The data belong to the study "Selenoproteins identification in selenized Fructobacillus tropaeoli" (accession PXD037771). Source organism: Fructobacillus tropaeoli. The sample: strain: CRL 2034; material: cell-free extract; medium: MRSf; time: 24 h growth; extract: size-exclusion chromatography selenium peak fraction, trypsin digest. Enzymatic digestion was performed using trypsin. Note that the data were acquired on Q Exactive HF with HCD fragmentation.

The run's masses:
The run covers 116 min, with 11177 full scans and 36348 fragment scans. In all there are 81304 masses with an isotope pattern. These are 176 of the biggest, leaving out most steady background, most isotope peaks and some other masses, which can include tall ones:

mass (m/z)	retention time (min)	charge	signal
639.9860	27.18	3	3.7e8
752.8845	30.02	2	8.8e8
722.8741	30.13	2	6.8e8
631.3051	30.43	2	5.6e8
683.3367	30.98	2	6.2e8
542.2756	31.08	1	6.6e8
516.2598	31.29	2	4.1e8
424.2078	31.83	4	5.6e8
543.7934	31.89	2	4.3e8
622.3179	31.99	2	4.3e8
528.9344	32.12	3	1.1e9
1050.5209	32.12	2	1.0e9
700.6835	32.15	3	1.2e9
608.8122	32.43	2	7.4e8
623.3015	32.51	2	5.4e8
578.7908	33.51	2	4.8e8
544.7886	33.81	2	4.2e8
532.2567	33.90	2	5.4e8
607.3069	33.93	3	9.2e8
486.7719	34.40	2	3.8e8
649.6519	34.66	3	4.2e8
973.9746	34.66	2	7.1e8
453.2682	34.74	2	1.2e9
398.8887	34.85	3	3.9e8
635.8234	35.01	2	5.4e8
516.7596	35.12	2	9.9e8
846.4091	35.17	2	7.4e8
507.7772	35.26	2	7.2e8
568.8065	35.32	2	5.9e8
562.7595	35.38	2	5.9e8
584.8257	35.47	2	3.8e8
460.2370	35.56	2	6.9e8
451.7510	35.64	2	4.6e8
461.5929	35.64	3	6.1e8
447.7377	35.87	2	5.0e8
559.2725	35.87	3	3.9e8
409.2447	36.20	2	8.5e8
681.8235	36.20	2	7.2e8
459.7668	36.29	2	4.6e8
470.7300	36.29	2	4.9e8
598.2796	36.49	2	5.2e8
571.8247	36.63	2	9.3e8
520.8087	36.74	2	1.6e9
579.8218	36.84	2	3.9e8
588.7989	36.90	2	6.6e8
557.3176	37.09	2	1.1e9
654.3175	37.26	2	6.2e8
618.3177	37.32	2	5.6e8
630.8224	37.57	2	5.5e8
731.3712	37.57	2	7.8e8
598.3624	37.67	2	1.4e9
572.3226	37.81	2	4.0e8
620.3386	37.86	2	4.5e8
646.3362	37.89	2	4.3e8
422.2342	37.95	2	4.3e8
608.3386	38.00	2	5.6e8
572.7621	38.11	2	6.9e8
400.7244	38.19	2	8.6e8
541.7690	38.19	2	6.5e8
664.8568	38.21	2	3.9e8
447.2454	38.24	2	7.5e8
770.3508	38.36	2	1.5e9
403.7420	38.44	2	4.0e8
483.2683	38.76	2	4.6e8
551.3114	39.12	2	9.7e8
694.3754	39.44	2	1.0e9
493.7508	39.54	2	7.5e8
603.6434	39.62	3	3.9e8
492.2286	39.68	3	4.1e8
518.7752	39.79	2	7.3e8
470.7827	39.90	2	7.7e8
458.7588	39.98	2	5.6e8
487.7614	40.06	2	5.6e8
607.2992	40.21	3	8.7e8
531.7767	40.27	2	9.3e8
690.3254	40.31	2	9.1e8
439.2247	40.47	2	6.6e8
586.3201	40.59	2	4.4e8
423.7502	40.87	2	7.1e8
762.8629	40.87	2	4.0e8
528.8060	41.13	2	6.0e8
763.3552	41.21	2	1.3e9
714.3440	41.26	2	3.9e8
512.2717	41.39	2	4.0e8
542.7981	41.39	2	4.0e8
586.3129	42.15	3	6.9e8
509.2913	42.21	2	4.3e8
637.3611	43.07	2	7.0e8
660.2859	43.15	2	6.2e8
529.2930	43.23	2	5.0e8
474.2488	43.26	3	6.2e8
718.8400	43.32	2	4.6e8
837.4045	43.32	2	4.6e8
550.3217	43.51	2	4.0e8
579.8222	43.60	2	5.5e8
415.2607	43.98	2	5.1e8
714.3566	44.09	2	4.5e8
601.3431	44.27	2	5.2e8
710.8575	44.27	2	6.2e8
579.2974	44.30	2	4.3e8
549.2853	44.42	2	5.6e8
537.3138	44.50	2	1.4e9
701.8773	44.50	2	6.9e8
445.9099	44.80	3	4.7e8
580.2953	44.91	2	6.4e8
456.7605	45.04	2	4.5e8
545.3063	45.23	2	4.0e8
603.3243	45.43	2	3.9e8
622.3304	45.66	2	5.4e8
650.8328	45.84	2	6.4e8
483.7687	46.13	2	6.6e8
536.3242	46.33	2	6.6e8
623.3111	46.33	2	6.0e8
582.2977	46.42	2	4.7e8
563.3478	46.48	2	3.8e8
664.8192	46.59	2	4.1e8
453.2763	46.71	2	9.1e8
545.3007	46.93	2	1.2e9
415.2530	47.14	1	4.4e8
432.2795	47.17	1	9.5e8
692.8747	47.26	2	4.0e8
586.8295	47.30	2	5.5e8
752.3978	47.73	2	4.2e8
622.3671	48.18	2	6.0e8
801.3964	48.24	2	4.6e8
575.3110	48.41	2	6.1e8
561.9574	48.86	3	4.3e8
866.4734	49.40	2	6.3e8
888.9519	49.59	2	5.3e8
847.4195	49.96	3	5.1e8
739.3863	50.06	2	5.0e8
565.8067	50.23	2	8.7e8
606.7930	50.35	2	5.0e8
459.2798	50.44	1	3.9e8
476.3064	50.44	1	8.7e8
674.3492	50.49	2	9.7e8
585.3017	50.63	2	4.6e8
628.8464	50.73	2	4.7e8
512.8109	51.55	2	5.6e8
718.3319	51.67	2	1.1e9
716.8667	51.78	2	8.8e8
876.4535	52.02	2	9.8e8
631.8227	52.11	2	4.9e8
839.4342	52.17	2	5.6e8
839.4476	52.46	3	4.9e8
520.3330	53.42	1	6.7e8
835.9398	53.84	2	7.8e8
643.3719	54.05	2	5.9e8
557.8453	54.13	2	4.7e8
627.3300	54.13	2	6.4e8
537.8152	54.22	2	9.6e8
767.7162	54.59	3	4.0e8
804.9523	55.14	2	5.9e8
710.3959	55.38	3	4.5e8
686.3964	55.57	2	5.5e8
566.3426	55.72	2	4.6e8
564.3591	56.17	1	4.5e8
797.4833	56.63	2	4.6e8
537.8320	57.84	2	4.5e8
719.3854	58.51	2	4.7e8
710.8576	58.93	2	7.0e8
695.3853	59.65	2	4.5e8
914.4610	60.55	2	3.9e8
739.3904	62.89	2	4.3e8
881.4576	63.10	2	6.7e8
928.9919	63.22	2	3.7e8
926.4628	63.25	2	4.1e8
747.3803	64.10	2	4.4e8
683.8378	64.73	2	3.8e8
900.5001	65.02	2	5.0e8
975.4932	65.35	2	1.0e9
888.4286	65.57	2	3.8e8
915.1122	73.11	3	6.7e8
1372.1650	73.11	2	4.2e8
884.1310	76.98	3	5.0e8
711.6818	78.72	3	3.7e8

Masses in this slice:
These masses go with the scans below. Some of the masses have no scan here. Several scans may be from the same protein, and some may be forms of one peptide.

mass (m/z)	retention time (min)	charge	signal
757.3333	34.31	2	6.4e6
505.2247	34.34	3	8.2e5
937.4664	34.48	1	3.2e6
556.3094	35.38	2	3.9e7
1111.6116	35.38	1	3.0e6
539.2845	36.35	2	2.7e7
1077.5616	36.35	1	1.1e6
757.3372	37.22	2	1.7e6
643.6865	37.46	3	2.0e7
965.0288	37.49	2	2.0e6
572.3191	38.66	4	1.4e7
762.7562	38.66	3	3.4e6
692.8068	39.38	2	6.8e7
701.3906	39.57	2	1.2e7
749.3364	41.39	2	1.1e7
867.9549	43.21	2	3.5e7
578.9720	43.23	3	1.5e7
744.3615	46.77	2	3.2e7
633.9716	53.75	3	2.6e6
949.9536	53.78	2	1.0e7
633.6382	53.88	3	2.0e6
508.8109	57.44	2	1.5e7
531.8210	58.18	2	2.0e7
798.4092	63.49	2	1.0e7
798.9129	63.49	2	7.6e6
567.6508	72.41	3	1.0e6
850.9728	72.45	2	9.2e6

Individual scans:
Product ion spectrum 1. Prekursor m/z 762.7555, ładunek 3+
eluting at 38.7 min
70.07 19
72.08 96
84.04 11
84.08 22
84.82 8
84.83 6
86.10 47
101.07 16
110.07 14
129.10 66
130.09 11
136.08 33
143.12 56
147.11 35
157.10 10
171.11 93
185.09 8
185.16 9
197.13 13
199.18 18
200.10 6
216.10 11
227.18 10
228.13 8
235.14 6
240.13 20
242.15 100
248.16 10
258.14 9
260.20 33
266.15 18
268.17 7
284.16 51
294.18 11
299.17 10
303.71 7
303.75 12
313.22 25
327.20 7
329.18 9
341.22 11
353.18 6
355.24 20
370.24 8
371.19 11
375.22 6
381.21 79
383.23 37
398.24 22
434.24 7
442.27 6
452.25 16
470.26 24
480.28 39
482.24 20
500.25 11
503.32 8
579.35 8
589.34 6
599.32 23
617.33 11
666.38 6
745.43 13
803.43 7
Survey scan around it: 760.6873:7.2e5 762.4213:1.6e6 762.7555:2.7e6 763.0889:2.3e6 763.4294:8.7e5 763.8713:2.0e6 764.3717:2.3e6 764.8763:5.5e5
Sequence: VAAVGVEKPVAQAYVANDKDLK as its M+1 isotope
Match confidence: probable, 90%
Source protein: Periplasmic component/domain (HisJ) (FTRO_0080690, A0A3F3HB77)
Ions assigned:
147.11 y1+
260.20 y2+
375.22 y3+
503.32 y4+
803.43 y7+
171.11 b2+
242.15 b3+
341.22 b4+
398.24 b5+
129.10 y1-H2O+
130.09 y1-NH3+
143.12 a2+
313.22 a4+
370.24 a5+
157.10 internal VG
197.13 internal PV
200.10 internal AQ
228.13 internal AVG
240.13 internal EK-H2O
258.14 internal EK
268.17 internal PVA
299.17 internal VAQ
327.20 internal AVGV
70.07 imm. P
72.08 imm. V
84.04 imm. E-H2O
84.08 imm. K-NH3
86.10 imm. L/I
101.07 imm. Q
136.08 imm. Y

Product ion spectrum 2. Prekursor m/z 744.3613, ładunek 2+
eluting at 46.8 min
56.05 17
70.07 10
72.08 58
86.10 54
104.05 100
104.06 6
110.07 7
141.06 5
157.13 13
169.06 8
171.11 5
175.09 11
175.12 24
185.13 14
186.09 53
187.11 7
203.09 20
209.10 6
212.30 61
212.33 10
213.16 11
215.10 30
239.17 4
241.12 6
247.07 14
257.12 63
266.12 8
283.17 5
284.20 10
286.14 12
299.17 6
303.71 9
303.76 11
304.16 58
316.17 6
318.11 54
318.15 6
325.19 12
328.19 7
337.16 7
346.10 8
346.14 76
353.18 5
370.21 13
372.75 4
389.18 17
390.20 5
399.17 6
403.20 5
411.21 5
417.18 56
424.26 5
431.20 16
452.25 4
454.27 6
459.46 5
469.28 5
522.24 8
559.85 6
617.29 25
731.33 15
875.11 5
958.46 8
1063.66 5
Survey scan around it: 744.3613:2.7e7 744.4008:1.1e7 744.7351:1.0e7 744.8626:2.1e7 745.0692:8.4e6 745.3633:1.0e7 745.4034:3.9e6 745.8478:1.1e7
Sequence: VDMAIGGINPTDER
Match confidence: confident, 99%
Source protein: Periplasmic component/domain (HisJ) (FTRO_0080690, A0A3F3HB77)
Ions assigned:
175.12 y1+
304.16 y2+
617.29 y5+
731.33 y6+
958.46 y9+
215.10 b2+
346.14 b3+
417.18 b4+
399.17 b4-H2O+
187.11 a2+
318.15 a3+
389.18 a4+
157.13 internal AI-CO
171.11 internal IG
175.09 internal MA-CO
185.13 internal AI
203.09 internal MA
247.07 internal DM
299.17 internal AIGG
316.17 internal MAI
318.11 internal DMA
325.19 internal INP
431.20 internal DMAI
70.07 imm. P
72.08 imm. V
86.10 imm. L/I
104.05 imm. M

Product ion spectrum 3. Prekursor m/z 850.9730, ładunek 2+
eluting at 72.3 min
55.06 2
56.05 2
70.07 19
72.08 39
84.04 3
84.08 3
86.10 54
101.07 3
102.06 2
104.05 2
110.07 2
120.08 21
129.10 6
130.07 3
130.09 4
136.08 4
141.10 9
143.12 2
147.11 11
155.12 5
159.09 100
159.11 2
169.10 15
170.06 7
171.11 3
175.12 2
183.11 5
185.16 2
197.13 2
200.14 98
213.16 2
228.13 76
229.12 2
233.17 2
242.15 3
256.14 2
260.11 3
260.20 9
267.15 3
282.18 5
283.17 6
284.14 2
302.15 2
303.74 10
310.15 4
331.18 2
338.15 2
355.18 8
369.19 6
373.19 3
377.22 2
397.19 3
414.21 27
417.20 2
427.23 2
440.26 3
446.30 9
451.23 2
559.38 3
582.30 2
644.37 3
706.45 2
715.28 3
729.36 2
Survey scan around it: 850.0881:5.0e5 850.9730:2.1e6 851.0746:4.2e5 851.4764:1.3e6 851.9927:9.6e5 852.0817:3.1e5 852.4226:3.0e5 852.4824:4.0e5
Sequence: NIWPALGNEFISVIK
Match confidence: confident, 99%
Source protein: Periplasmic component/domain (HisJ) (FTRO_0080690, A0A3F3HB77)
Ions assigned:
147.11 y1+
260.20 y2+
446.30 y4+
559.38 y5+
706.45 y6+
644.37 y12++
228.13 b2+
414.21 b3+
129.10 y1-H2O+
130.09 y1-NH3+
397.19 b3-NH3+
200.14 a2+
141.10 internal PA-CO
143.12 internal LG-CO
169.10 internal PA
171.11 internal LG
185.16 internal VI-CO
213.16 internal VI
242.15 internal ALG
256.14 internal WP-CO
282.18 internal PAL
284.14 internal WP
355.18 internal WPA
70.07 imm. P
72.08 imm. V
84.04 imm. E-H2O
84.08 imm. K-NH3
86.10 imm. L/I
102.06 imm. E
120.08 imm. F
159.09 imm. W

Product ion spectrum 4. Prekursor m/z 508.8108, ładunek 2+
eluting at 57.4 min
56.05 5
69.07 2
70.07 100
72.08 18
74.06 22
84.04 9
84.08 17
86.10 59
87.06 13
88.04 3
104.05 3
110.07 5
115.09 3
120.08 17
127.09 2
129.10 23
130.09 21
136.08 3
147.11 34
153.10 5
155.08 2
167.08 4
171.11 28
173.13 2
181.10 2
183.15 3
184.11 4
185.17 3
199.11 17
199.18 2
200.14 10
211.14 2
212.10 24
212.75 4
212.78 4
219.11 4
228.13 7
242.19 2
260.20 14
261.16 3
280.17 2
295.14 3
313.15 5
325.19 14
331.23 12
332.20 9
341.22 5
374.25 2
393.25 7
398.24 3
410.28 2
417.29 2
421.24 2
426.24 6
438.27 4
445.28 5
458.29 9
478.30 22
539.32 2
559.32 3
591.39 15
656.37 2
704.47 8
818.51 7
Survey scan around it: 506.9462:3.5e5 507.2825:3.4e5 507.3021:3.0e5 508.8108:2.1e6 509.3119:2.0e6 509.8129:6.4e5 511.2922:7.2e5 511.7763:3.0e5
Sequence: TPNLIFALK
Match confidence: confident, 99%
Source protein: Periplasmic component/domain (HisJ) (FTRO_0080690, A0A3F3HB77)
Ions assigned:
147.11 y1+
260.20 y2+
331.23 y3+
478.30 y4+
591.39 y5+
704.47 y6+
818.51 y7+
458.29 y8++
199.11 b2+
313.15 b3+
426.24 b4+
539.32 b5+
129.10 y1-H2O+
130.09 y1-NH3+
242.19 y2-H2O+
181.10 b2-H2O+
295.14 b3-H2O+
74.06 a1+
171.11 a2+
398.24 a4+
184.11 internal PN-CO
200.14 internal NL-CO
212.10 internal PN
219.11 internal FA
228.13 internal NL
261.16 internal IF
325.19 internal PNL
332.20 internal IFA
341.22 internal NLI
374.25 internal LIF
438.27 internal PNLI
445.28 internal LIFA
656.37 internal PNLIFA
70.07 imm. P
84.08 imm. K-NH3
86.10 imm. L/I
87.06 imm. N
120.08 imm. F

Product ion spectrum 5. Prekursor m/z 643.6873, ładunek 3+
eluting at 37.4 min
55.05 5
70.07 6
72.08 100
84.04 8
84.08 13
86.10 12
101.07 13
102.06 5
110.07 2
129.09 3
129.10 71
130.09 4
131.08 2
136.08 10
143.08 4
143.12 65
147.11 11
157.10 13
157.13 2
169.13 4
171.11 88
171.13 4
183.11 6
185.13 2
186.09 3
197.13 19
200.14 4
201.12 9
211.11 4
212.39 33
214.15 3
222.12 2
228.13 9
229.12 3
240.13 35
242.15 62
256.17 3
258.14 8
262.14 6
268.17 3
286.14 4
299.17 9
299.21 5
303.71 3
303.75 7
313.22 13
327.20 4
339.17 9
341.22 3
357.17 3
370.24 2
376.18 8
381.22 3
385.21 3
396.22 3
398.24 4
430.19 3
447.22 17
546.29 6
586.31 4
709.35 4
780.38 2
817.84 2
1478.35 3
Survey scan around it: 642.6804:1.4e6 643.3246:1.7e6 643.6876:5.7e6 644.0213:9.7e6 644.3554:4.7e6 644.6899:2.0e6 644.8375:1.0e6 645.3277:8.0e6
Sequence: VAAVGVEKPVAQAYVANDK
Match confidence: confident, 99%
Source protein: Periplasmic component/domain (HisJ) (FTRO_0080690, A0A3F3HB77)
Ions assigned:
147.11 y1+
262.14 y2+
376.18 y3+
447.22 y4+
546.29 y5+
709.35 y6+
171.11 b2+
242.15 b3+
341.22 b4+
398.24 b5+
129.10 y1-H2O+
130.09 y1-NH3+
430.19 y4-NH3+
143.12 a2+
214.15 a3+
313.22 a4+
370.24 a5+
143.08 internal AA
157.10 internal VG
169.13 internal PV-CO
186.09 internal AN
197.13 internal PV
201.12 internal VE-CO
211.11 internal VE-H2O
228.13 internal AVG
229.12 internal VE
240.13 internal EK-H2O
256.17 internal VGV
258.14 internal EK
268.17 internal PVA
286.14 internal GVE
299.17 internal VAQ
327.20 internal AVGV
385.21 internal VGVE
396.22 internal PVAQ
70.07 imm. P
72.08 imm. V
84.04 imm. E-H2O
84.08 imm. K-NH3
101.07 imm. Q
102.06 imm. E
136.08 imm. Y

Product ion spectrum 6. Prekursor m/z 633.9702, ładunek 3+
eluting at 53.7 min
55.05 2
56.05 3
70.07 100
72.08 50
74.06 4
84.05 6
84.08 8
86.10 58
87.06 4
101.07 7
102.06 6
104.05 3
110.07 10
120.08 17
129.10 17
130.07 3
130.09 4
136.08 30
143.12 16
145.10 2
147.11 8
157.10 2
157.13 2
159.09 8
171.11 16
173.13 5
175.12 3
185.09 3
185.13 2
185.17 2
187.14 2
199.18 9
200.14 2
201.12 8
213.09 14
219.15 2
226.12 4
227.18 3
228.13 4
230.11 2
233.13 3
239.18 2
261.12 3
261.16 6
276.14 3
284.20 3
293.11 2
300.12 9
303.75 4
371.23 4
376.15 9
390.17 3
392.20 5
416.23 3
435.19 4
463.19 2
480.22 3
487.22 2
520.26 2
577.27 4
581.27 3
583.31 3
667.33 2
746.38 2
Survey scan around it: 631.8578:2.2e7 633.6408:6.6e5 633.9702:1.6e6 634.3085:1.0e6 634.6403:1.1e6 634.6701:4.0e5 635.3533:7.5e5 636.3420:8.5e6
Sequence: VAISPDYPPYEFQMNK as its M+1 isotope
Match confidence: confident, 99%
Source protein: Periplasmic component/domain (HisJ) (FTRO_0080690, A0A3F3HB77)
Ions assigned:
147.11 y1+
74.06 y1++
261.16 y2+
392.20 y3+
520.26 y4+
667.33 y5+
480.22 y7++
577.27 y9++
171.11 b2+
284.20 b3+
371.23 b4+
583.31 b6+
746.38 b7+
129.10 y1-H2O+
130.09 y1-NH3+
390.17 y6-NH3++
143.12 a2+
157.10 internal SP-CO
157.13 internal AI-CO
173.13 internal IS-CO
185.09 internal SP
185.13 internal AI
201.12 internal IS
213.09 internal PD
233.13 internal YP-CO
261.12 internal YP
276.14 internal FQ
293.11 internal YE
300.12 internal SPD
376.15 internal PDY
463.19 internal SPDY
487.22 internal PPYE
70.07 imm. P
72.08 imm. V
84.05 imm. E-H2O
84.08 imm. K-NH3
86.10 imm. L/I
87.06 imm. N
101.07 imm. Q
102.06 imm. E
104.05 imm. M
120.08 imm. F
136.08 imm. Y

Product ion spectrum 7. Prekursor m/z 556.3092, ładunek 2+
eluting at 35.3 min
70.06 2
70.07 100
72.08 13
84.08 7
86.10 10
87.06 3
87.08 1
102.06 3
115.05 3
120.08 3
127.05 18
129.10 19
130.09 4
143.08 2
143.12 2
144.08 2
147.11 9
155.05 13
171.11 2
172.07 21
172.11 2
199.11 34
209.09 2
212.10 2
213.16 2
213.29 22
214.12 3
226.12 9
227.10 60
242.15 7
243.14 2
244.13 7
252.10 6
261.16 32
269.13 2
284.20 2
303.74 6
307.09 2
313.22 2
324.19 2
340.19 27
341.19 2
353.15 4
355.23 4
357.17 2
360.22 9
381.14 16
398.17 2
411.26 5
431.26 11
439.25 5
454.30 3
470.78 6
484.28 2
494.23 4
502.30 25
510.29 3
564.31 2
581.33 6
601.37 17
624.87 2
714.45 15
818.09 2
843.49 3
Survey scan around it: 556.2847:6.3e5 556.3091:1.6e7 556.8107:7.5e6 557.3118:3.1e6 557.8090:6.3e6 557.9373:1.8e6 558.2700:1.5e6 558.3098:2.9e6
Sequence: GNPELVAAVNK
Match confidence: confident, 99%
Source protein: Periplasmic component/domain (HisJ) (FTRO_0080690, A0A3F3HB77)
Ions assigned:
147.11 y1+
261.16 y2+
360.22 y3+
431.26 y4+
502.30 y5+
601.37 y6+
714.45 y7+
843.49 y8+
470.78 y9++
172.07 b2+
269.13 b3+
398.17 b4+
129.10 y1-H2O+
130.09 y1-NH3+
243.14 y2-H2O+
244.13 y2-NH3+
155.05 b2-NH3+
252.10 b3-NH3+
381.14 b4-NH3+
494.23 b5-NH3+
144.08 a2+
143.08 internal AA
143.12 internal VA-CO
171.11 internal VA
199.11 internal PE-CO
209.09 internal PE-H2O
212.10 internal NP
213.16 internal LV
214.12 internal VN
227.10 internal PE
242.15 internal VAA
284.20 internal LVA
340.19 internal PEL
355.23 internal LVAA
439.25 internal PELV
510.29 internal PELVA
581.33 internal PELVAA
70.07 imm. P
72.08 imm. V
84.08 imm. K-NH3
86.10 imm. L/I
87.06 imm. N
102.06 imm. E

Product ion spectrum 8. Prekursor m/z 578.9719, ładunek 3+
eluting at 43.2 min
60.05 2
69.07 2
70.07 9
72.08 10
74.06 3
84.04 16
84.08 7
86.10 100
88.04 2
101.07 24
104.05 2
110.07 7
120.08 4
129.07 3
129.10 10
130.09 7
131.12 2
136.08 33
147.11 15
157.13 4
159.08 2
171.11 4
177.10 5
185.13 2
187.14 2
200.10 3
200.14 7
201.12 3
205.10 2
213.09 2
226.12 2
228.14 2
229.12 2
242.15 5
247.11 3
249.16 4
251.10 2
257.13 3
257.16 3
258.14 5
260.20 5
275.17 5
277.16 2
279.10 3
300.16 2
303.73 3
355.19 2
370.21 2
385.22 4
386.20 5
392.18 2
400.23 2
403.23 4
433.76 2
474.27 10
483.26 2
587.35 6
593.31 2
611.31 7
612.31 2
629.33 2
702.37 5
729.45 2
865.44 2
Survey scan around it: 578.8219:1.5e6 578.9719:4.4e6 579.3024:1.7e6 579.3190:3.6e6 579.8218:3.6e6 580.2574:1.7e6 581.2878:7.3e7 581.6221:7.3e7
Sequence: IGAQTGTLQYDLAQQK
Match confidence: confident, 99%
Source protein: Periplasmic component/domain (HisJ) (FTRO_0080690, A0A3F3HB77)
Ions assigned:
147.11 y1+
74.06 y1++
275.17 y2+
403.23 y3+
474.27 y4+
587.35 y5+
702.37 y6+
865.44 y7+
171.11 b2+
242.15 b3+
370.21 b4+
629.33 b7+
129.10 y1-H2O+
130.09 y1-NH3+
258.14 y2-NH3+
385.22 y3-H2O+
386.20 y3-NH3+
611.31 b7-H2O+
129.07 internal GA
157.13 internal LA-CO
159.08 internal TG
185.13 internal LA
200.10 internal AQ
201.12 internal DL-CO
229.12 internal DL
251.10 internal YD-CO
279.10 internal YD
300.16 internal DLA
392.18 internal YDL
84.04 imm. Q-NH3
84.08 imm. K-NH3
86.10 imm. L/I
88.04 imm. D
101.07 imm. Q
136.08 imm. Y

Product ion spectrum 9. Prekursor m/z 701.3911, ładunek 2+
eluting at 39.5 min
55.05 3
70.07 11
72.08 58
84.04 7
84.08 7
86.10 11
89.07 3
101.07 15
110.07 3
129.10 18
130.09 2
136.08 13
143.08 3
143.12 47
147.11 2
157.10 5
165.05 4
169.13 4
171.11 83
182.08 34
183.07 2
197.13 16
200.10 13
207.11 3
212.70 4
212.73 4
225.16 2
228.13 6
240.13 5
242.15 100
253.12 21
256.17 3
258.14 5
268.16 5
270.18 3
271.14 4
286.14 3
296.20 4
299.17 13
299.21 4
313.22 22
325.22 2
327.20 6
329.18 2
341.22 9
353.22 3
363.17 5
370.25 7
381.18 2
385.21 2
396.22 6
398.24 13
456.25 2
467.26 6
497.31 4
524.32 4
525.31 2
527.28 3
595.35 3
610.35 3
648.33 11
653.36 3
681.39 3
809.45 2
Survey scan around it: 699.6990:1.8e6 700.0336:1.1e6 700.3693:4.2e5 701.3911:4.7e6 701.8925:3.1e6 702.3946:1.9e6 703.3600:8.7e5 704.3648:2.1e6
Relative to scan 5, the neutral mass is about 527.27 Da lighter. Recurring here: scan 5's b2+, b3+, b4+ and b5+. Moved by the same mass: scan 5's y6+ to 182.08 (y1+ here).
Sequence: VAAVGVEKPVAQAY
Match confidence: confident, 99%
Source protein: Periplasmic component/domain (HisJ) (FTRO_0080690, A0A3F3HB77)
Ions assigned:
182.08 y1+
253.12 y2+
381.18 y3+
648.33 y6+
171.11 b2+
242.15 b3+
341.22 b4+
398.24 b5+
497.31 b6+
363.17 y3-H2O+
143.12 a2+
313.22 a4+
370.25 a5+
129.10 internal VG-CO
143.08 internal AA
157.10 internal VG
169.13 internal PV-CO
197.13 internal PV
200.10 internal AQ
228.13 internal AVG
240.13 internal EK-H2O
256.17 internal VGV
258.14 internal EK
268.16 internal PVA
271.14 internal AQA
286.14 internal GVE
299.17 internal VAQ
325.22 internal KPV
327.20 internal AVGV
385.21 internal VGVE
467.26 internal PVAQA
70.07 imm. P
72.08 imm. V
84.04 imm. E-H2O
84.08 imm. K-NH3
101.07 imm. Q
136.08 imm. Y

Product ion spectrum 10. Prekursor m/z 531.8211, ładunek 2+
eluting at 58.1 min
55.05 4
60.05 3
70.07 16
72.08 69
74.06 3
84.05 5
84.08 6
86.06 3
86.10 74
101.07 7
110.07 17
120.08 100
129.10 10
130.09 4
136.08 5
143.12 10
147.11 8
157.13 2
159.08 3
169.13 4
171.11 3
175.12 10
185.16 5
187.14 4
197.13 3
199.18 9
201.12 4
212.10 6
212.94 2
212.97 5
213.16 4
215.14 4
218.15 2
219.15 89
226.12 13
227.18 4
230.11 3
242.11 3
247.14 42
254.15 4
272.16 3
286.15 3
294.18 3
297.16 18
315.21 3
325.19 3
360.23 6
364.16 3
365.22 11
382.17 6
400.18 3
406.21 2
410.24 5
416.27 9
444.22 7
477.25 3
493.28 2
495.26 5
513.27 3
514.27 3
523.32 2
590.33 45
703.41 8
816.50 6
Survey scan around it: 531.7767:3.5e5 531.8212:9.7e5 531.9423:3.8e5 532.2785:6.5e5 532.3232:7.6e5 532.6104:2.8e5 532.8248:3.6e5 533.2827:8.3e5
Sequence: FVILPQAFK
Match confidence: confident, 99%
Source protein: Periplasmic component/domain (HisJ) (FTRO_0080690, A0A3F3HB77)
Ions assigned:
147.11 y1+
294.18 y2+
365.22 y3+
493.28 y4+
590.33 y5+
703.41 y6+
816.50 y7+
247.14 b2+
360.23 b3+
129.10 y1-H2O+
130.09 y1-NH3+
219.15 a2+
185.16 internal VI-CO
199.18 internal IL-CO
213.16 internal VI
226.12 internal PQ
227.18 internal IL
297.16 internal PQA
410.24 internal LPQA
444.22 internal PQAF
70.07 imm. P
72.08 imm. V
84.05 imm. Q-NH3
84.08 imm. K-NH3
86.10 imm. L/I
101.07 imm. Q
120.08 imm. F

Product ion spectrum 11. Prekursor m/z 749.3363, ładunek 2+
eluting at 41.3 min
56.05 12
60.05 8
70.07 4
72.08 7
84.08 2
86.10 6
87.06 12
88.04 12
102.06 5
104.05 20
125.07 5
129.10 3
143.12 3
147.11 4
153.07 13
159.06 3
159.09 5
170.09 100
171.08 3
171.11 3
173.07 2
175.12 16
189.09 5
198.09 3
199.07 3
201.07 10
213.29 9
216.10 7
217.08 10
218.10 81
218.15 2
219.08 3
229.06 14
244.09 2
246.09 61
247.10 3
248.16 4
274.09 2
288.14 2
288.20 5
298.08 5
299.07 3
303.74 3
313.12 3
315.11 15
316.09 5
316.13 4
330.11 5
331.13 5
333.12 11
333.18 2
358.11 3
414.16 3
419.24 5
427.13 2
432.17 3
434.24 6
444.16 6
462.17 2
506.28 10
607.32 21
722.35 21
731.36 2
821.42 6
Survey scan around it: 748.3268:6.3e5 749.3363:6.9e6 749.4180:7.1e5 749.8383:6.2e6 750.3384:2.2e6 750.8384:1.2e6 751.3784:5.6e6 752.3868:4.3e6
Sequence: NMSENTVDTSMLR
Match confidence: confident, 99%
Source protein: Periplasmic component/domain (HisJ) (FTRO_0080690, A0A3F3HB77)
Ions assigned:
175.12 y1+
288.20 y2+
419.24 y3+
506.28 y4+
607.32 y5+
722.35 y6+
821.42 y7+
246.09 b2+
333.12 b3+
462.17 b4+
229.06 b2-NH3+
315.11 b3-H2O+
444.16 b4-H2O+
87.06 a1+
218.10 a2+
171.08 internal TS-H2O
189.09 internal TS
198.09 internal NT-H2O
199.07 internal SE-H2O
201.07 internal MS-H2O
216.10 internal NT
217.08 internal SE
219.08 internal MS
244.09 internal EN
313.12 internal SEN-H2O
331.13 internal SEN
432.17 internal SENT
60.05 imm. S
72.08 imm. V
86.10 imm. L/I
88.04 imm. D
102.06 imm. E
104.05 imm. M

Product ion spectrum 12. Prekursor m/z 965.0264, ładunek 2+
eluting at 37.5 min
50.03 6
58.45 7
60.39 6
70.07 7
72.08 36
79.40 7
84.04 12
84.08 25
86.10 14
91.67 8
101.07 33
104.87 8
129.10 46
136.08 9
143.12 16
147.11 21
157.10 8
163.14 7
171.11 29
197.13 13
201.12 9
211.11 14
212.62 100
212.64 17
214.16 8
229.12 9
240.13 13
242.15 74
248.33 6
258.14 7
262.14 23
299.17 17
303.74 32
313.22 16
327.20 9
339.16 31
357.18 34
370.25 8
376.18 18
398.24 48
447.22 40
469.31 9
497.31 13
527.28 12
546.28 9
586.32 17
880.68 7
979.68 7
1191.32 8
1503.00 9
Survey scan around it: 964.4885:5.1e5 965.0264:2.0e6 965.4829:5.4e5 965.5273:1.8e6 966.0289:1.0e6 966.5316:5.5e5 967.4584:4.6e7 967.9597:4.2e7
The same neutral mass as scan 5, at another charge and at about the same time. Shared peaks include scan 5's b2+, b3+, b5+, y1+, y2+, y3+, y4+ and y5+.
Sequence: VAAVGVEKPVAQAYVANDK
Match confidence: confident, 99%
Source protein: Periplasmic component/domain (HisJ) (FTRO_0080690, A0A3F3HB77)
Ions assigned:
147.11 y1+
262.14 y2+
376.18 y3+
447.22 y4+
546.28 y5+
171.11 b2+
242.15 b3+
398.24 b5+
497.31 b6+
129.10 y1-H2O+
143.12 a2+
214.16 a3+
370.25 a5+
469.31 a6+
299.17 internal VAQ
327.20 internal AVGV
70.07 imm. P
72.08 imm. V
84.04 imm. E-H2O
84.08 imm. K-NH3
101.07 imm. Q
136.08 imm. Y

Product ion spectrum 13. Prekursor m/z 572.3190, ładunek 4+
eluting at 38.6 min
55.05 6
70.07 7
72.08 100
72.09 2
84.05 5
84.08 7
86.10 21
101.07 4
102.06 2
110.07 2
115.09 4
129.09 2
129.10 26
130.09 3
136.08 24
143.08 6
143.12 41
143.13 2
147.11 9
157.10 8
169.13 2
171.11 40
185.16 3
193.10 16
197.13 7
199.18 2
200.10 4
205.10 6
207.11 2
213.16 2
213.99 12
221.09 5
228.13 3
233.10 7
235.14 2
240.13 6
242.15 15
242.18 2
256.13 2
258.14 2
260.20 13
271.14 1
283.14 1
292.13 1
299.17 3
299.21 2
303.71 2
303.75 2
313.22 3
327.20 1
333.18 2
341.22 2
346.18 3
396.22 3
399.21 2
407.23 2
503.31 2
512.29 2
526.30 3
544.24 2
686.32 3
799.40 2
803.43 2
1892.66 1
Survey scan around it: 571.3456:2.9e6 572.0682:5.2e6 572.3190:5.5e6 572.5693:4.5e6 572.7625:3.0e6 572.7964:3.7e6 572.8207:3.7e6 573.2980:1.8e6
Sequence: VAAVGVEKPVAQAYVANDKDLK as its M+1 isotope
Match confidence: probable, 90%
Source protein: Periplasmic component/domain (HisJ) (FTRO_0080690, A0A3F3HB77)
Ions assigned:
147.11 y1+
260.20 y2+
503.31 y4+
803.43 y7+
171.11 b2+
242.15 b3+
341.22 b4+
129.10 y1-H2O+
130.09 y1-NH3+
143.12 a2+
313.22 a4+
115.09 internal AA-CO
143.08 internal AA
157.10 internal VG
169.13 internal PV-CO
197.13 internal PV
200.10 internal AQ
228.13 internal AVG
240.13 internal EK-H2O
258.14 internal EK
271.14 internal AQA
299.17 internal VAQ
327.20 internal AVGV
396.22 internal PVAQ
70.07 imm. P
72.08 imm. V
84.05 imm. E-H2O
84.08 imm. K-NH3
86.10 imm. L/I
101.07 imm. Q
102.06 imm. E
136.08 imm. Y

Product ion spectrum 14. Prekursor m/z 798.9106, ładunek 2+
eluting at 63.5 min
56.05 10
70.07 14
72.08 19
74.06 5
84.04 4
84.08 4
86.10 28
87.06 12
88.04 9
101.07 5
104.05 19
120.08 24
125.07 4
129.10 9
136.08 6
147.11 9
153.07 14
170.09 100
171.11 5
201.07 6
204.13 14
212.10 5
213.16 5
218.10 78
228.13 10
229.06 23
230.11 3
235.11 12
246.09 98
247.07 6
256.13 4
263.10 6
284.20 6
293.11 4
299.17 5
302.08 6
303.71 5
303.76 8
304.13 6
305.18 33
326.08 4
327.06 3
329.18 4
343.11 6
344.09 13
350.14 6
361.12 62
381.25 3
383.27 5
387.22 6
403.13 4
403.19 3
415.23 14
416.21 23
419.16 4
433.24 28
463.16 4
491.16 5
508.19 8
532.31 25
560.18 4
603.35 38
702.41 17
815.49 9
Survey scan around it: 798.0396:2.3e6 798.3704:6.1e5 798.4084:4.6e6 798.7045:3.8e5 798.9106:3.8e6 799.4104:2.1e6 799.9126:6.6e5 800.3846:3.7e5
Sequence: NMDFSSVLVAVQTGK as its M+1 isotope
Match confidence: confident, 99%
Source protein: Periplasmic component/domain (HisJ) (FTRO_0080690, A0A3F3HB77)
Ions assigned:
147.11 y1+
204.13 y2+
305.18 y3+
433.24 y4+
532.31 y5+
603.35 y6+
702.41 y7+
246.09 b2+
361.12 b3+
508.19 b4+
129.10 y1-H2O+
415.23 y4-H2O+
416.21 y4-NH3+
229.06 b2-NH3+
343.11 b3-H2O+
344.09 b3-NH3+
491.16 b4-NH3+
87.06 a1+
218.10 a2+
171.11 internal VA
212.10 internal QT-H2O
213.16 internal VL
228.13 internal VQ
230.11 internal QT
235.11 internal FS
247.07 internal MD
263.10 internal DF
284.20 internal LVA
299.17 internal AVQ
329.18 internal VQT
350.14 internal DFS
383.27 internal VLVA
387.22 internal SSVL
72.08 imm. V
74.06 imm. T
84.04 imm. Q-NH3
84.08 imm. K-NH3
86.10 imm. L/I
88.04 imm. D
101.07 imm. Q
104.05 imm. M
120.08 imm. F

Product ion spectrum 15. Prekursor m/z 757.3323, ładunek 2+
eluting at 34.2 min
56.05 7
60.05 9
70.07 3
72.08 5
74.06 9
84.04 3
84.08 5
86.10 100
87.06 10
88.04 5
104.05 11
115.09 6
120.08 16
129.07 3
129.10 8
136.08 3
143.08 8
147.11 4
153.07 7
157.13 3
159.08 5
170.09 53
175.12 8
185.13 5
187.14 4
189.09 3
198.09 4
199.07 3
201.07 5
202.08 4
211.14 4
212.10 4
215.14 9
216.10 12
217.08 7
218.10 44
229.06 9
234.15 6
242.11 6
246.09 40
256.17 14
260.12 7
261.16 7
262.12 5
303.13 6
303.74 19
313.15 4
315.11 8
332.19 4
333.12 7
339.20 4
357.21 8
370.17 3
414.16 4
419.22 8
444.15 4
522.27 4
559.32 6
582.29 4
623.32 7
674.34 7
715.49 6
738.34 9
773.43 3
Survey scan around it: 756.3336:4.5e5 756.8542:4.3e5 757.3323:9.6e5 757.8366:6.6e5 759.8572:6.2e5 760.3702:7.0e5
Relative to scan 11, the neutral mass is about 15.99 Da heavier. Recurring here: that scan's b2+, b3+ and y1+. Moved by the same mass: that scan's y4+ to 522.27, y5+ to 623.32, y6+ to 738.34.
Sequence: NMSENTVDTSM[+15.9949]LR
Match confidence: confident, 98%
Source protein: Periplasmic component/domain (HisJ) (FTRO_0080690, A0A3F3HB77)
Ions assigned:
175.12 y1+
522.27 y4+
623.32 y5+
738.34 y6+
246.09 b2+
333.12 b3+
559.32 y5-CH4SO+
674.34 y6-CH4SO+
229.06 b2-NH3+
315.11 b3-H2O+
444.15 b4-H2O+
87.06 a1+
218.10 a2+
189.09 internal TS
198.09 internal NT-H2O
199.07 internal SE-H2O
216.10 internal NT
217.08 internal SE
60.05 imm. S
72.08 imm. V
74.06 imm. T
84.04 imm. E-H2O
86.10 imm. L/I
88.04 imm. D
104.05 imm. M
Further peaks fit a co-eluting peptide: AAITNSPEM[+15.9949]YSANK/2 at m/z 756.86, with b2+ 143.08, y1+ 147.11, b3+ 256.17, y2+ 261.16, y3+ 332.19, b4+ 357.21, y4+ 419.22, y5+ 582.29

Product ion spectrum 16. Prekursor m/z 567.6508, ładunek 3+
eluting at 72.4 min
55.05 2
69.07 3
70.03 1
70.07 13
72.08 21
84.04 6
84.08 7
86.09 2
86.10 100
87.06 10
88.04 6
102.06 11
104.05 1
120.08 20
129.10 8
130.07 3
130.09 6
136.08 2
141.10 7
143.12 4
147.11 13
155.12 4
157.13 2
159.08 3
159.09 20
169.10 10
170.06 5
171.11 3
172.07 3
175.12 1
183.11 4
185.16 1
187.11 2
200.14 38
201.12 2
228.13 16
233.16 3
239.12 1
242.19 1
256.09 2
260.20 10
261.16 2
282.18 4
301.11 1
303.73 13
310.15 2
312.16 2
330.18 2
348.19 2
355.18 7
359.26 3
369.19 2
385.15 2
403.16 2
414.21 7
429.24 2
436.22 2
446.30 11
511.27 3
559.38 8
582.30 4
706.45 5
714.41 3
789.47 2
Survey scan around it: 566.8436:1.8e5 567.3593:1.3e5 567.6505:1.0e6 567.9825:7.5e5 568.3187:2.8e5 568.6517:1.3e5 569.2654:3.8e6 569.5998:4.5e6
Same neutral mass as scan 3, at another charge and at about the same time. Shared peaks include that scan's b2+, b3+, y1+, y2+, y4+, y5+ and y6+.
Sequence: NIWPALGNEFISVIK
Match confidence: confident, 99%
Source protein: Periplasmic component/domain (HisJ) (FTRO_0080690, A0A3F3HB77)
Ions assigned:
147.11 y1+
260.20 y2+
359.26 y3+
446.30 y4+
559.38 y5+
706.45 y6+
228.13 b2+
414.21 b3+
511.27 b4+
129.10 y1-H2O+
130.09 y1-NH3+
242.19 y2-H2O+
87.06 a1+
200.14 a2+
141.10 internal PA-CO
143.12 internal LG-CO
169.10 internal PA
171.11 internal LG
172.07 internal GN
183.11 internal IS-H2O
187.11 internal SV
201.12 internal IS
233.16 internal FI-CO
261.16 internal FI
282.18 internal PAL
301.11 internal GNE
330.18 internal FIS-H2O
348.19 internal FIS
355.18 internal WPA
70.07 imm. P
72.08 imm. V
84.04 imm. E-H2O
84.08 imm. K-NH3
86.10 imm. L/I
102.06 imm. E
120.08 imm. F
159.09 imm. W

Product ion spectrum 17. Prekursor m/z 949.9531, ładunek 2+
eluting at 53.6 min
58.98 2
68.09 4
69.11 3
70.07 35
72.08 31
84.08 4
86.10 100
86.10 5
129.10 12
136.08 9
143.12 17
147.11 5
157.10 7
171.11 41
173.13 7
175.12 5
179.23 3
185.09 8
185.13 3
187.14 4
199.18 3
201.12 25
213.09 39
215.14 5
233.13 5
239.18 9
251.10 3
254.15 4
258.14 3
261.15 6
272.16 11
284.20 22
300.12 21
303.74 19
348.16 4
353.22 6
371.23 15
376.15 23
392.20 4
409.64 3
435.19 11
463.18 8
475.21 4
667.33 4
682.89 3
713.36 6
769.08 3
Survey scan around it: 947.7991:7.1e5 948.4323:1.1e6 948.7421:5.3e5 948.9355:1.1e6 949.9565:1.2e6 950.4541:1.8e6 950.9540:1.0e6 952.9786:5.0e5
Sequence: VAISPDYPPYEFQMNK
Match confidence: probable, 90%
Source protein: Periplasmic component/domain (HisJ) (FTRO_0080690, A0A3F3HB77)
Ions assigned:
147.11 y1+
261.15 y2+
392.20 y3+
667.33 y5+
171.11 b2+
284.20 b3+
371.23 b4+
129.10 y1-H2O+
353.22 b4-H2O+
143.12 a2+
157.10 internal SP-CO
173.13 internal IS-CO
185.09 internal SP
185.13 internal AI
201.12 internal IS
213.09 internal PD
254.15 internal AIS-H2O
272.16 internal AIS
300.12 internal SPD
376.15 internal PDY
463.18 internal SPDY
70.07 imm. P
72.08 imm. V
84.08 imm. K-NH3
86.10 imm. L/I
136.08 imm. Y

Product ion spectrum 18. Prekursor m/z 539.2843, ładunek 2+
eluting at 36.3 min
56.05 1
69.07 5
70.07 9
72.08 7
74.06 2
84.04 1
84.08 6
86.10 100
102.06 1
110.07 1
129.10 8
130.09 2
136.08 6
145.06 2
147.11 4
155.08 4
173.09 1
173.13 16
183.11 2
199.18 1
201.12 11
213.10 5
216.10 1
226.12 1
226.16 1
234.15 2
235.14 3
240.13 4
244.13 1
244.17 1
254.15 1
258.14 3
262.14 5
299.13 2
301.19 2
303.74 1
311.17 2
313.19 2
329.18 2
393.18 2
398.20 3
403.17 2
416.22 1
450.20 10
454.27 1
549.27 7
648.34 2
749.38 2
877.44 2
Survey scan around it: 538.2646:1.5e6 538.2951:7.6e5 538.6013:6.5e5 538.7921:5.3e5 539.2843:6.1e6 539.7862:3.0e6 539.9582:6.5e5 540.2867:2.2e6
Sequence: ISGATVVGMDK
Match confidence: confident, 99%
Source protein: Periplasmic component/domain (HisJ) (FTRO_0080690, A0A3F3HB77)
Ions assigned:
147.11 y1+
262.14 y2+
393.18 y3+
450.20 y4+
549.27 y5+
648.34 y6+
749.38 y7+
877.44 y9+
201.12 b2+
258.14 b3+
329.18 b4+
129.10 y1-H2O+
130.09 y1-NH3+
244.13 y2-H2O+
183.11 b2-H2O+
240.13 b3-H2O+
311.17 b4-H2O+
173.13 a2+
301.19 a4+
145.06 internal SG
155.08 internal AT-H2O
173.09 internal AT
216.10 internal SGA
403.17 internal VGMD
72.08 imm. V
74.06 imm. T
84.08 imm. K-NH3
86.10 imm. L/I

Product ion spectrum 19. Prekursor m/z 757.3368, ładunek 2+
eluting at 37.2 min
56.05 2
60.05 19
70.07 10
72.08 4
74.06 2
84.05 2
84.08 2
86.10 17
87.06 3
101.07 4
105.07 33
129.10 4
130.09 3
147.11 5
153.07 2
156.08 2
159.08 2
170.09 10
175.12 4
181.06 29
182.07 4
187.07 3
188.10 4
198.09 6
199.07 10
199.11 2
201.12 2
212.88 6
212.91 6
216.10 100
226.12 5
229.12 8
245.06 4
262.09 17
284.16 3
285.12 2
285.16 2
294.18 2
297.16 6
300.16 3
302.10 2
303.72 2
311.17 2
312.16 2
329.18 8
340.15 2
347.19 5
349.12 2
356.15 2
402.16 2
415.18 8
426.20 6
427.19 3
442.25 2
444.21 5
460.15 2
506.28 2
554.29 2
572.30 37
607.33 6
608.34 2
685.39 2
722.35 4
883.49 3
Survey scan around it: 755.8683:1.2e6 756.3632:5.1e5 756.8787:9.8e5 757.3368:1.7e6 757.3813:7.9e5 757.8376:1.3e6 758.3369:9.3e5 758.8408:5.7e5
Against scan 11, this peptide measures about 16.00 Da heavier. Shared peaks include scan 11's y1+, y4+, y5+ and y6+. Moved by the same mass: that scan's b2+ to 262.09, b3+ to 349.12.
Sequence: NM[+15.9949]SENTVDTSMLR
Match confidence: probable, 90%
Source protein: Periplasmic component/domain (HisJ) (FTRO_0080690, A0A3F3HB77)
Ions assigned:
175.12 y1+
506.28 y4+
607.33 y5+
722.35 y6+
262.09 b2+
349.12 b3+
198.09 b2-CH4SO+
245.06 b2-NH3+
285.12 b3-CH4SO+
460.15 b4-H2O+
87.06 a1+
60.05 imm. S
72.08 imm. V
74.06 imm. T
84.05 imm. E-H2O
86.10 imm. L/I
Further peaks fit a co-eluting peptide: SQIDADPTLPQAEK/2 at m/z 756.88, with y1+ 147.11, b2+ 216.10, b3+ 329.18, y3+ 347.19, b4+ 444.21, y5+ 572.30, y6+ 685.39, y8+ 883.49

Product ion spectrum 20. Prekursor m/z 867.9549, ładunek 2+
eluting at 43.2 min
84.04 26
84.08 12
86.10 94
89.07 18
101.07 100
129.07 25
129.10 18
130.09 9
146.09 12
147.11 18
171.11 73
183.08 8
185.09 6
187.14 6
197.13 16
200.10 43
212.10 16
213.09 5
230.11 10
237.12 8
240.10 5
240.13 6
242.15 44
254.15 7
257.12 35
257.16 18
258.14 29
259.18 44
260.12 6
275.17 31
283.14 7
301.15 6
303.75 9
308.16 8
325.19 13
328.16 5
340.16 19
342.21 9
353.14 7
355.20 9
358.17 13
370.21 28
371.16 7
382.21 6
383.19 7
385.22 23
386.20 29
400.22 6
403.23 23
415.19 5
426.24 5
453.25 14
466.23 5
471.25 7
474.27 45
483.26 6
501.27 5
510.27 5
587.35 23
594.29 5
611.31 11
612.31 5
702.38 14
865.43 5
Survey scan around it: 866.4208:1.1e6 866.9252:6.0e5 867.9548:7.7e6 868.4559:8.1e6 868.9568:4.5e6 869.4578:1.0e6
The same neutral mass as scan 8, at another charge and at about the same time. Recurring here: that scan's b3+, b4+, y1+, y2+, y3+, y4+, y5+ and y6+.
Sequence: IGAQTGTLQYDLAQQK
Match confidence: confident, 99%
Source protein: Periplasmic component/domain (HisJ) (FTRO_0080690, A0A3F3HB77)
Ions assigned:
147.11 y1+
275.17 y2+
403.23 y3+
474.27 y4+
587.35 y5+
702.38 y6+
171.11 b2+
242.15 b3+
370.21 b4+
471.25 b5+
129.10 y1-H2O+
130.09 y1-NH3+
257.16 y2-H2O+
258.14 y2-NH3+
385.22 y3-H2O+
386.20 y3-NH3+
453.25 b5-H2O+
510.27 b6-H2O+
611.31 b7-H2O+
342.21 a4+
129.07 internal GA
200.10 internal AQ
212.10 internal QT-H2O
230.11 internal QT
257.12 internal QQ
260.12 internal TGT
283.14 internal AQT-H2O
301.15 internal AQT
328.16 internal AQQ
358.17 internal GAQT
400.22 internal GTLQ
84.04 imm. Q-NH3
84.08 imm. K-NH3
86.10 imm. L/I
101.07 imm. Q

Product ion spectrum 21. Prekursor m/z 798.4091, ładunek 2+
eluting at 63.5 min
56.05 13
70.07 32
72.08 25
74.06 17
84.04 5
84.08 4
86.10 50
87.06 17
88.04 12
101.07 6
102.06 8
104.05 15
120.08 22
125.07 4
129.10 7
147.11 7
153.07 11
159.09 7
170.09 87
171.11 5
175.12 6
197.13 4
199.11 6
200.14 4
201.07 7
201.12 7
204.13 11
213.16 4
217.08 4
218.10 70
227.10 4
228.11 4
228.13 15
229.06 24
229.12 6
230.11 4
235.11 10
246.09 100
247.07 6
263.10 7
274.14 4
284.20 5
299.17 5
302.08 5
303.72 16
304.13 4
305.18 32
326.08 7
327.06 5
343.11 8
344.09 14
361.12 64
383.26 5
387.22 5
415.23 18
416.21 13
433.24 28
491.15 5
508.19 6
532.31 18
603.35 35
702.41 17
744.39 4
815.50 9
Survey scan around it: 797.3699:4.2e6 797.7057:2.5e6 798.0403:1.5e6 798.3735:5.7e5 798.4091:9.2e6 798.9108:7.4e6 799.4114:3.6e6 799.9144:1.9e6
Sequence: NMDFSSVLVAVQTGK
Match confidence: confident, 99%
Source protein: Periplasmic component/domain (HisJ) (FTRO_0080690, A0A3F3HB77)
Ions assigned:
147.11 y1+
204.13 y2+
305.18 y3+
433.24 y4+
532.31 y5+
603.35 y6+
702.41 y7+
815.50 y8+
246.09 b2+
361.12 b3+
508.19 b4+
129.10 y1-H2O+
415.23 y4-H2O+
416.21 y4-NH3+
229.06 b2-NH3+
343.11 b3-H2O+
344.09 b3-NH3+
87.06 a1+
218.10 a2+
171.11 internal VA
200.14 internal VQ-CO
213.16 internal VL
228.13 internal VQ
230.11 internal QT
235.11 internal FS
247.07 internal MD
263.10 internal DF
274.14 internal SSV
284.20 internal LVA
299.17 internal AVQ
383.26 internal VLVA
387.22 internal SSVL
72.08 imm. V
74.06 imm. T
84.04 imm. Q-NH3
84.08 imm. K-NH3
86.10 imm. L/I
88.04 imm. D
101.07 imm. Q
104.05 imm. M
120.08 imm. F

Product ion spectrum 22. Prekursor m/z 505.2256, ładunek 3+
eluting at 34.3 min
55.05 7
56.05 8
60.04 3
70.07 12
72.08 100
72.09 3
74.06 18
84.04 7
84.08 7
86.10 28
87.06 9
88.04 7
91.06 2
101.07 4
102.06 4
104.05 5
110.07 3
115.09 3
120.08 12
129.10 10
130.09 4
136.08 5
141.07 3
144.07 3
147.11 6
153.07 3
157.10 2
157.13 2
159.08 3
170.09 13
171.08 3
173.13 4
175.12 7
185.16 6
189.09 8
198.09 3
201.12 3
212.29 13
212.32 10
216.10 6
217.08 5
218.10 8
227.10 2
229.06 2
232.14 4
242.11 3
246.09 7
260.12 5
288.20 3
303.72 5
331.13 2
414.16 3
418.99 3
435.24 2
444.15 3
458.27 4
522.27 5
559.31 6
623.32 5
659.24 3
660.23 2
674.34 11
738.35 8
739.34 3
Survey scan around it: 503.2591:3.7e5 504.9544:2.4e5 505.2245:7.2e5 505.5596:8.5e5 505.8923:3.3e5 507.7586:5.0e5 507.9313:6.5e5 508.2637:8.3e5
Same neutral mass as scan 15, at another charge and at about the same time. Shared peaks include scan 15's b2+, y1+, y4+, y5+ and y6+.
Sequence: NMSENTVDTSM[+15.9949]LR
Match confidence: confident, 99%
Source protein: Periplasmic component/domain (HisJ) (FTRO_0080690, A0A3F3HB77)
Ions assigned:
175.12 y1+
288.20 y2+
435.24 y3+
522.27 y4+
623.32 y5+
738.35 y6+
246.09 b2+
458.27 y4-CH4SO+
559.31 y5-CH4SO+
674.34 y6-CH4SO+
229.06 b2-NH3+
444.15 b4-H2O+
659.24 b6-H2O+
660.23 b6-NH3+
87.06 a1+
218.10 a2+
171.08 internal TS-H2O
173.13 internal TV-CO
189.09 internal TS
198.09 internal NT-H2O
201.12 internal TV
216.10 internal NT
217.08 internal SE
331.13 internal SEN
60.04 imm. S
72.08 imm. V
74.06 imm. T
84.04 imm. E-H2O
86.10 imm. L/I
88.04 imm. D
102.06 imm. E
104.05 imm. M

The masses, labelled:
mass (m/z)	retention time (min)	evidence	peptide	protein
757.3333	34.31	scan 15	NMSENTVDTSM[+15.9949]LR	Periplasmic component/domain (HisJ) (A0A3F3HB77)
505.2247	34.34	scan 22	NMSENTVDTSM[+15.9949]LR	Periplasmic component/domain (HisJ) (A0A3F3HB77)
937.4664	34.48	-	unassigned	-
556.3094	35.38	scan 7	GNPELVAAVNK	Periplasmic component/domain (HisJ) (A0A3F3HB77)
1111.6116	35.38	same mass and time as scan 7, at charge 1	GNPELVAAVNK	Periplasmic component/domain (HisJ) (A0A3F3HB77)
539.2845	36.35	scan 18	ISGATVVGMDK	Periplasmic component/domain (HisJ) (A0A3F3HB77)
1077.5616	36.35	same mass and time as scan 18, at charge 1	ISGATVVGMDK	Periplasmic component/domain (HisJ) (A0A3F3HB77)
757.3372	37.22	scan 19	NM[+15.9949]SENTVDTSMLR	Periplasmic component/domain (HisJ) (A0A3F3HB77)
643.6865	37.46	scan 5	VAAVGVEKPVAQAYVANDK	Periplasmic component/domain (HisJ) (A0A3F3HB77)
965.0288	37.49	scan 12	VAAVGVEKPVAQAYVANDK	Periplasmic component/domain (HisJ) (A0A3F3HB77)
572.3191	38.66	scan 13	VAAVGVEKPVAQAYVANDKDLK as its M+1 isotope	Periplasmic component/domain (HisJ) (A0A3F3HB77)
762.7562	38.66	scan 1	VAAVGVEKPVAQAYVANDKDLK as its M+1 isotope	Periplasmic component/domain (HisJ) (A0A3F3HB77)
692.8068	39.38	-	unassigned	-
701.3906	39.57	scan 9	VAAVGVEKPVAQAY	Periplasmic component/domain (HisJ) (A0A3F3HB77)
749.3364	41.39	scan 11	NMSENTVDTSMLR	Periplasmic component/domain (HisJ) (A0A3F3HB77)
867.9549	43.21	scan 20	IGAQTGTLQYDLAQQK	Periplasmic component/domain (HisJ) (A0A3F3HB77)
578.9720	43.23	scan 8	IGAQTGTLQYDLAQQK	Periplasmic component/domain (HisJ) (A0A3F3HB77)
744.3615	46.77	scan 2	VDMAIGGINPTDER	Periplasmic component/domain (HisJ) (A0A3F3HB77)
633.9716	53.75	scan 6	VAISPDYPPYEFQMNK as its M+1 isotope	Periplasmic component/domain (HisJ) (A0A3F3HB77)
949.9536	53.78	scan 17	VAISPDYPPYEFQMNK	Periplasmic component/domain (HisJ) (A0A3F3HB77)
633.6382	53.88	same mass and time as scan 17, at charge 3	VAISPDYPPYEFQMNK	Periplasmic component/domain (HisJ) (A0A3F3HB77)
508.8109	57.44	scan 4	TPNLIFALK	Periplasmic component/domain (HisJ) (A0A3F3HB77)
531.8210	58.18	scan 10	FVILPQAFK	Periplasmic component/domain (HisJ) (A0A3F3HB77)
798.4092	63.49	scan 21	NMDFSSVLVAVQTGK	Periplasmic component/domain (HisJ) (A0A3F3HB77)
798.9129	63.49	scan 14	NMDFSSVLVAVQTGK as its M+1 isotope	Periplasmic component/domain (HisJ) (A0A3F3HB77)
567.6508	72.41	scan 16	NIWPALGNEFISVIK	Periplasmic component/domain (HisJ) (A0A3F3HB77)
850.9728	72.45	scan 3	NIWPALGNEFISVIK	Periplasmic component/domain (HisJ) (A0A3F3HB77)

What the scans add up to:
- Scans 1, 2, 3, 4, 5, 6, 7, 8, 9, 10, 11, 12, 13, 14, 15, 16, 17, 18, 19, 20, 21 and 22: 13 peptides of Periplasmic component/domain (HisJ) (FTRO_0080690, A0A3F3HB77). These scans cover residues 46-61, 90-118, 156-191, 195-216, 238-248, 269-281 and 405-428 of its 487 residues.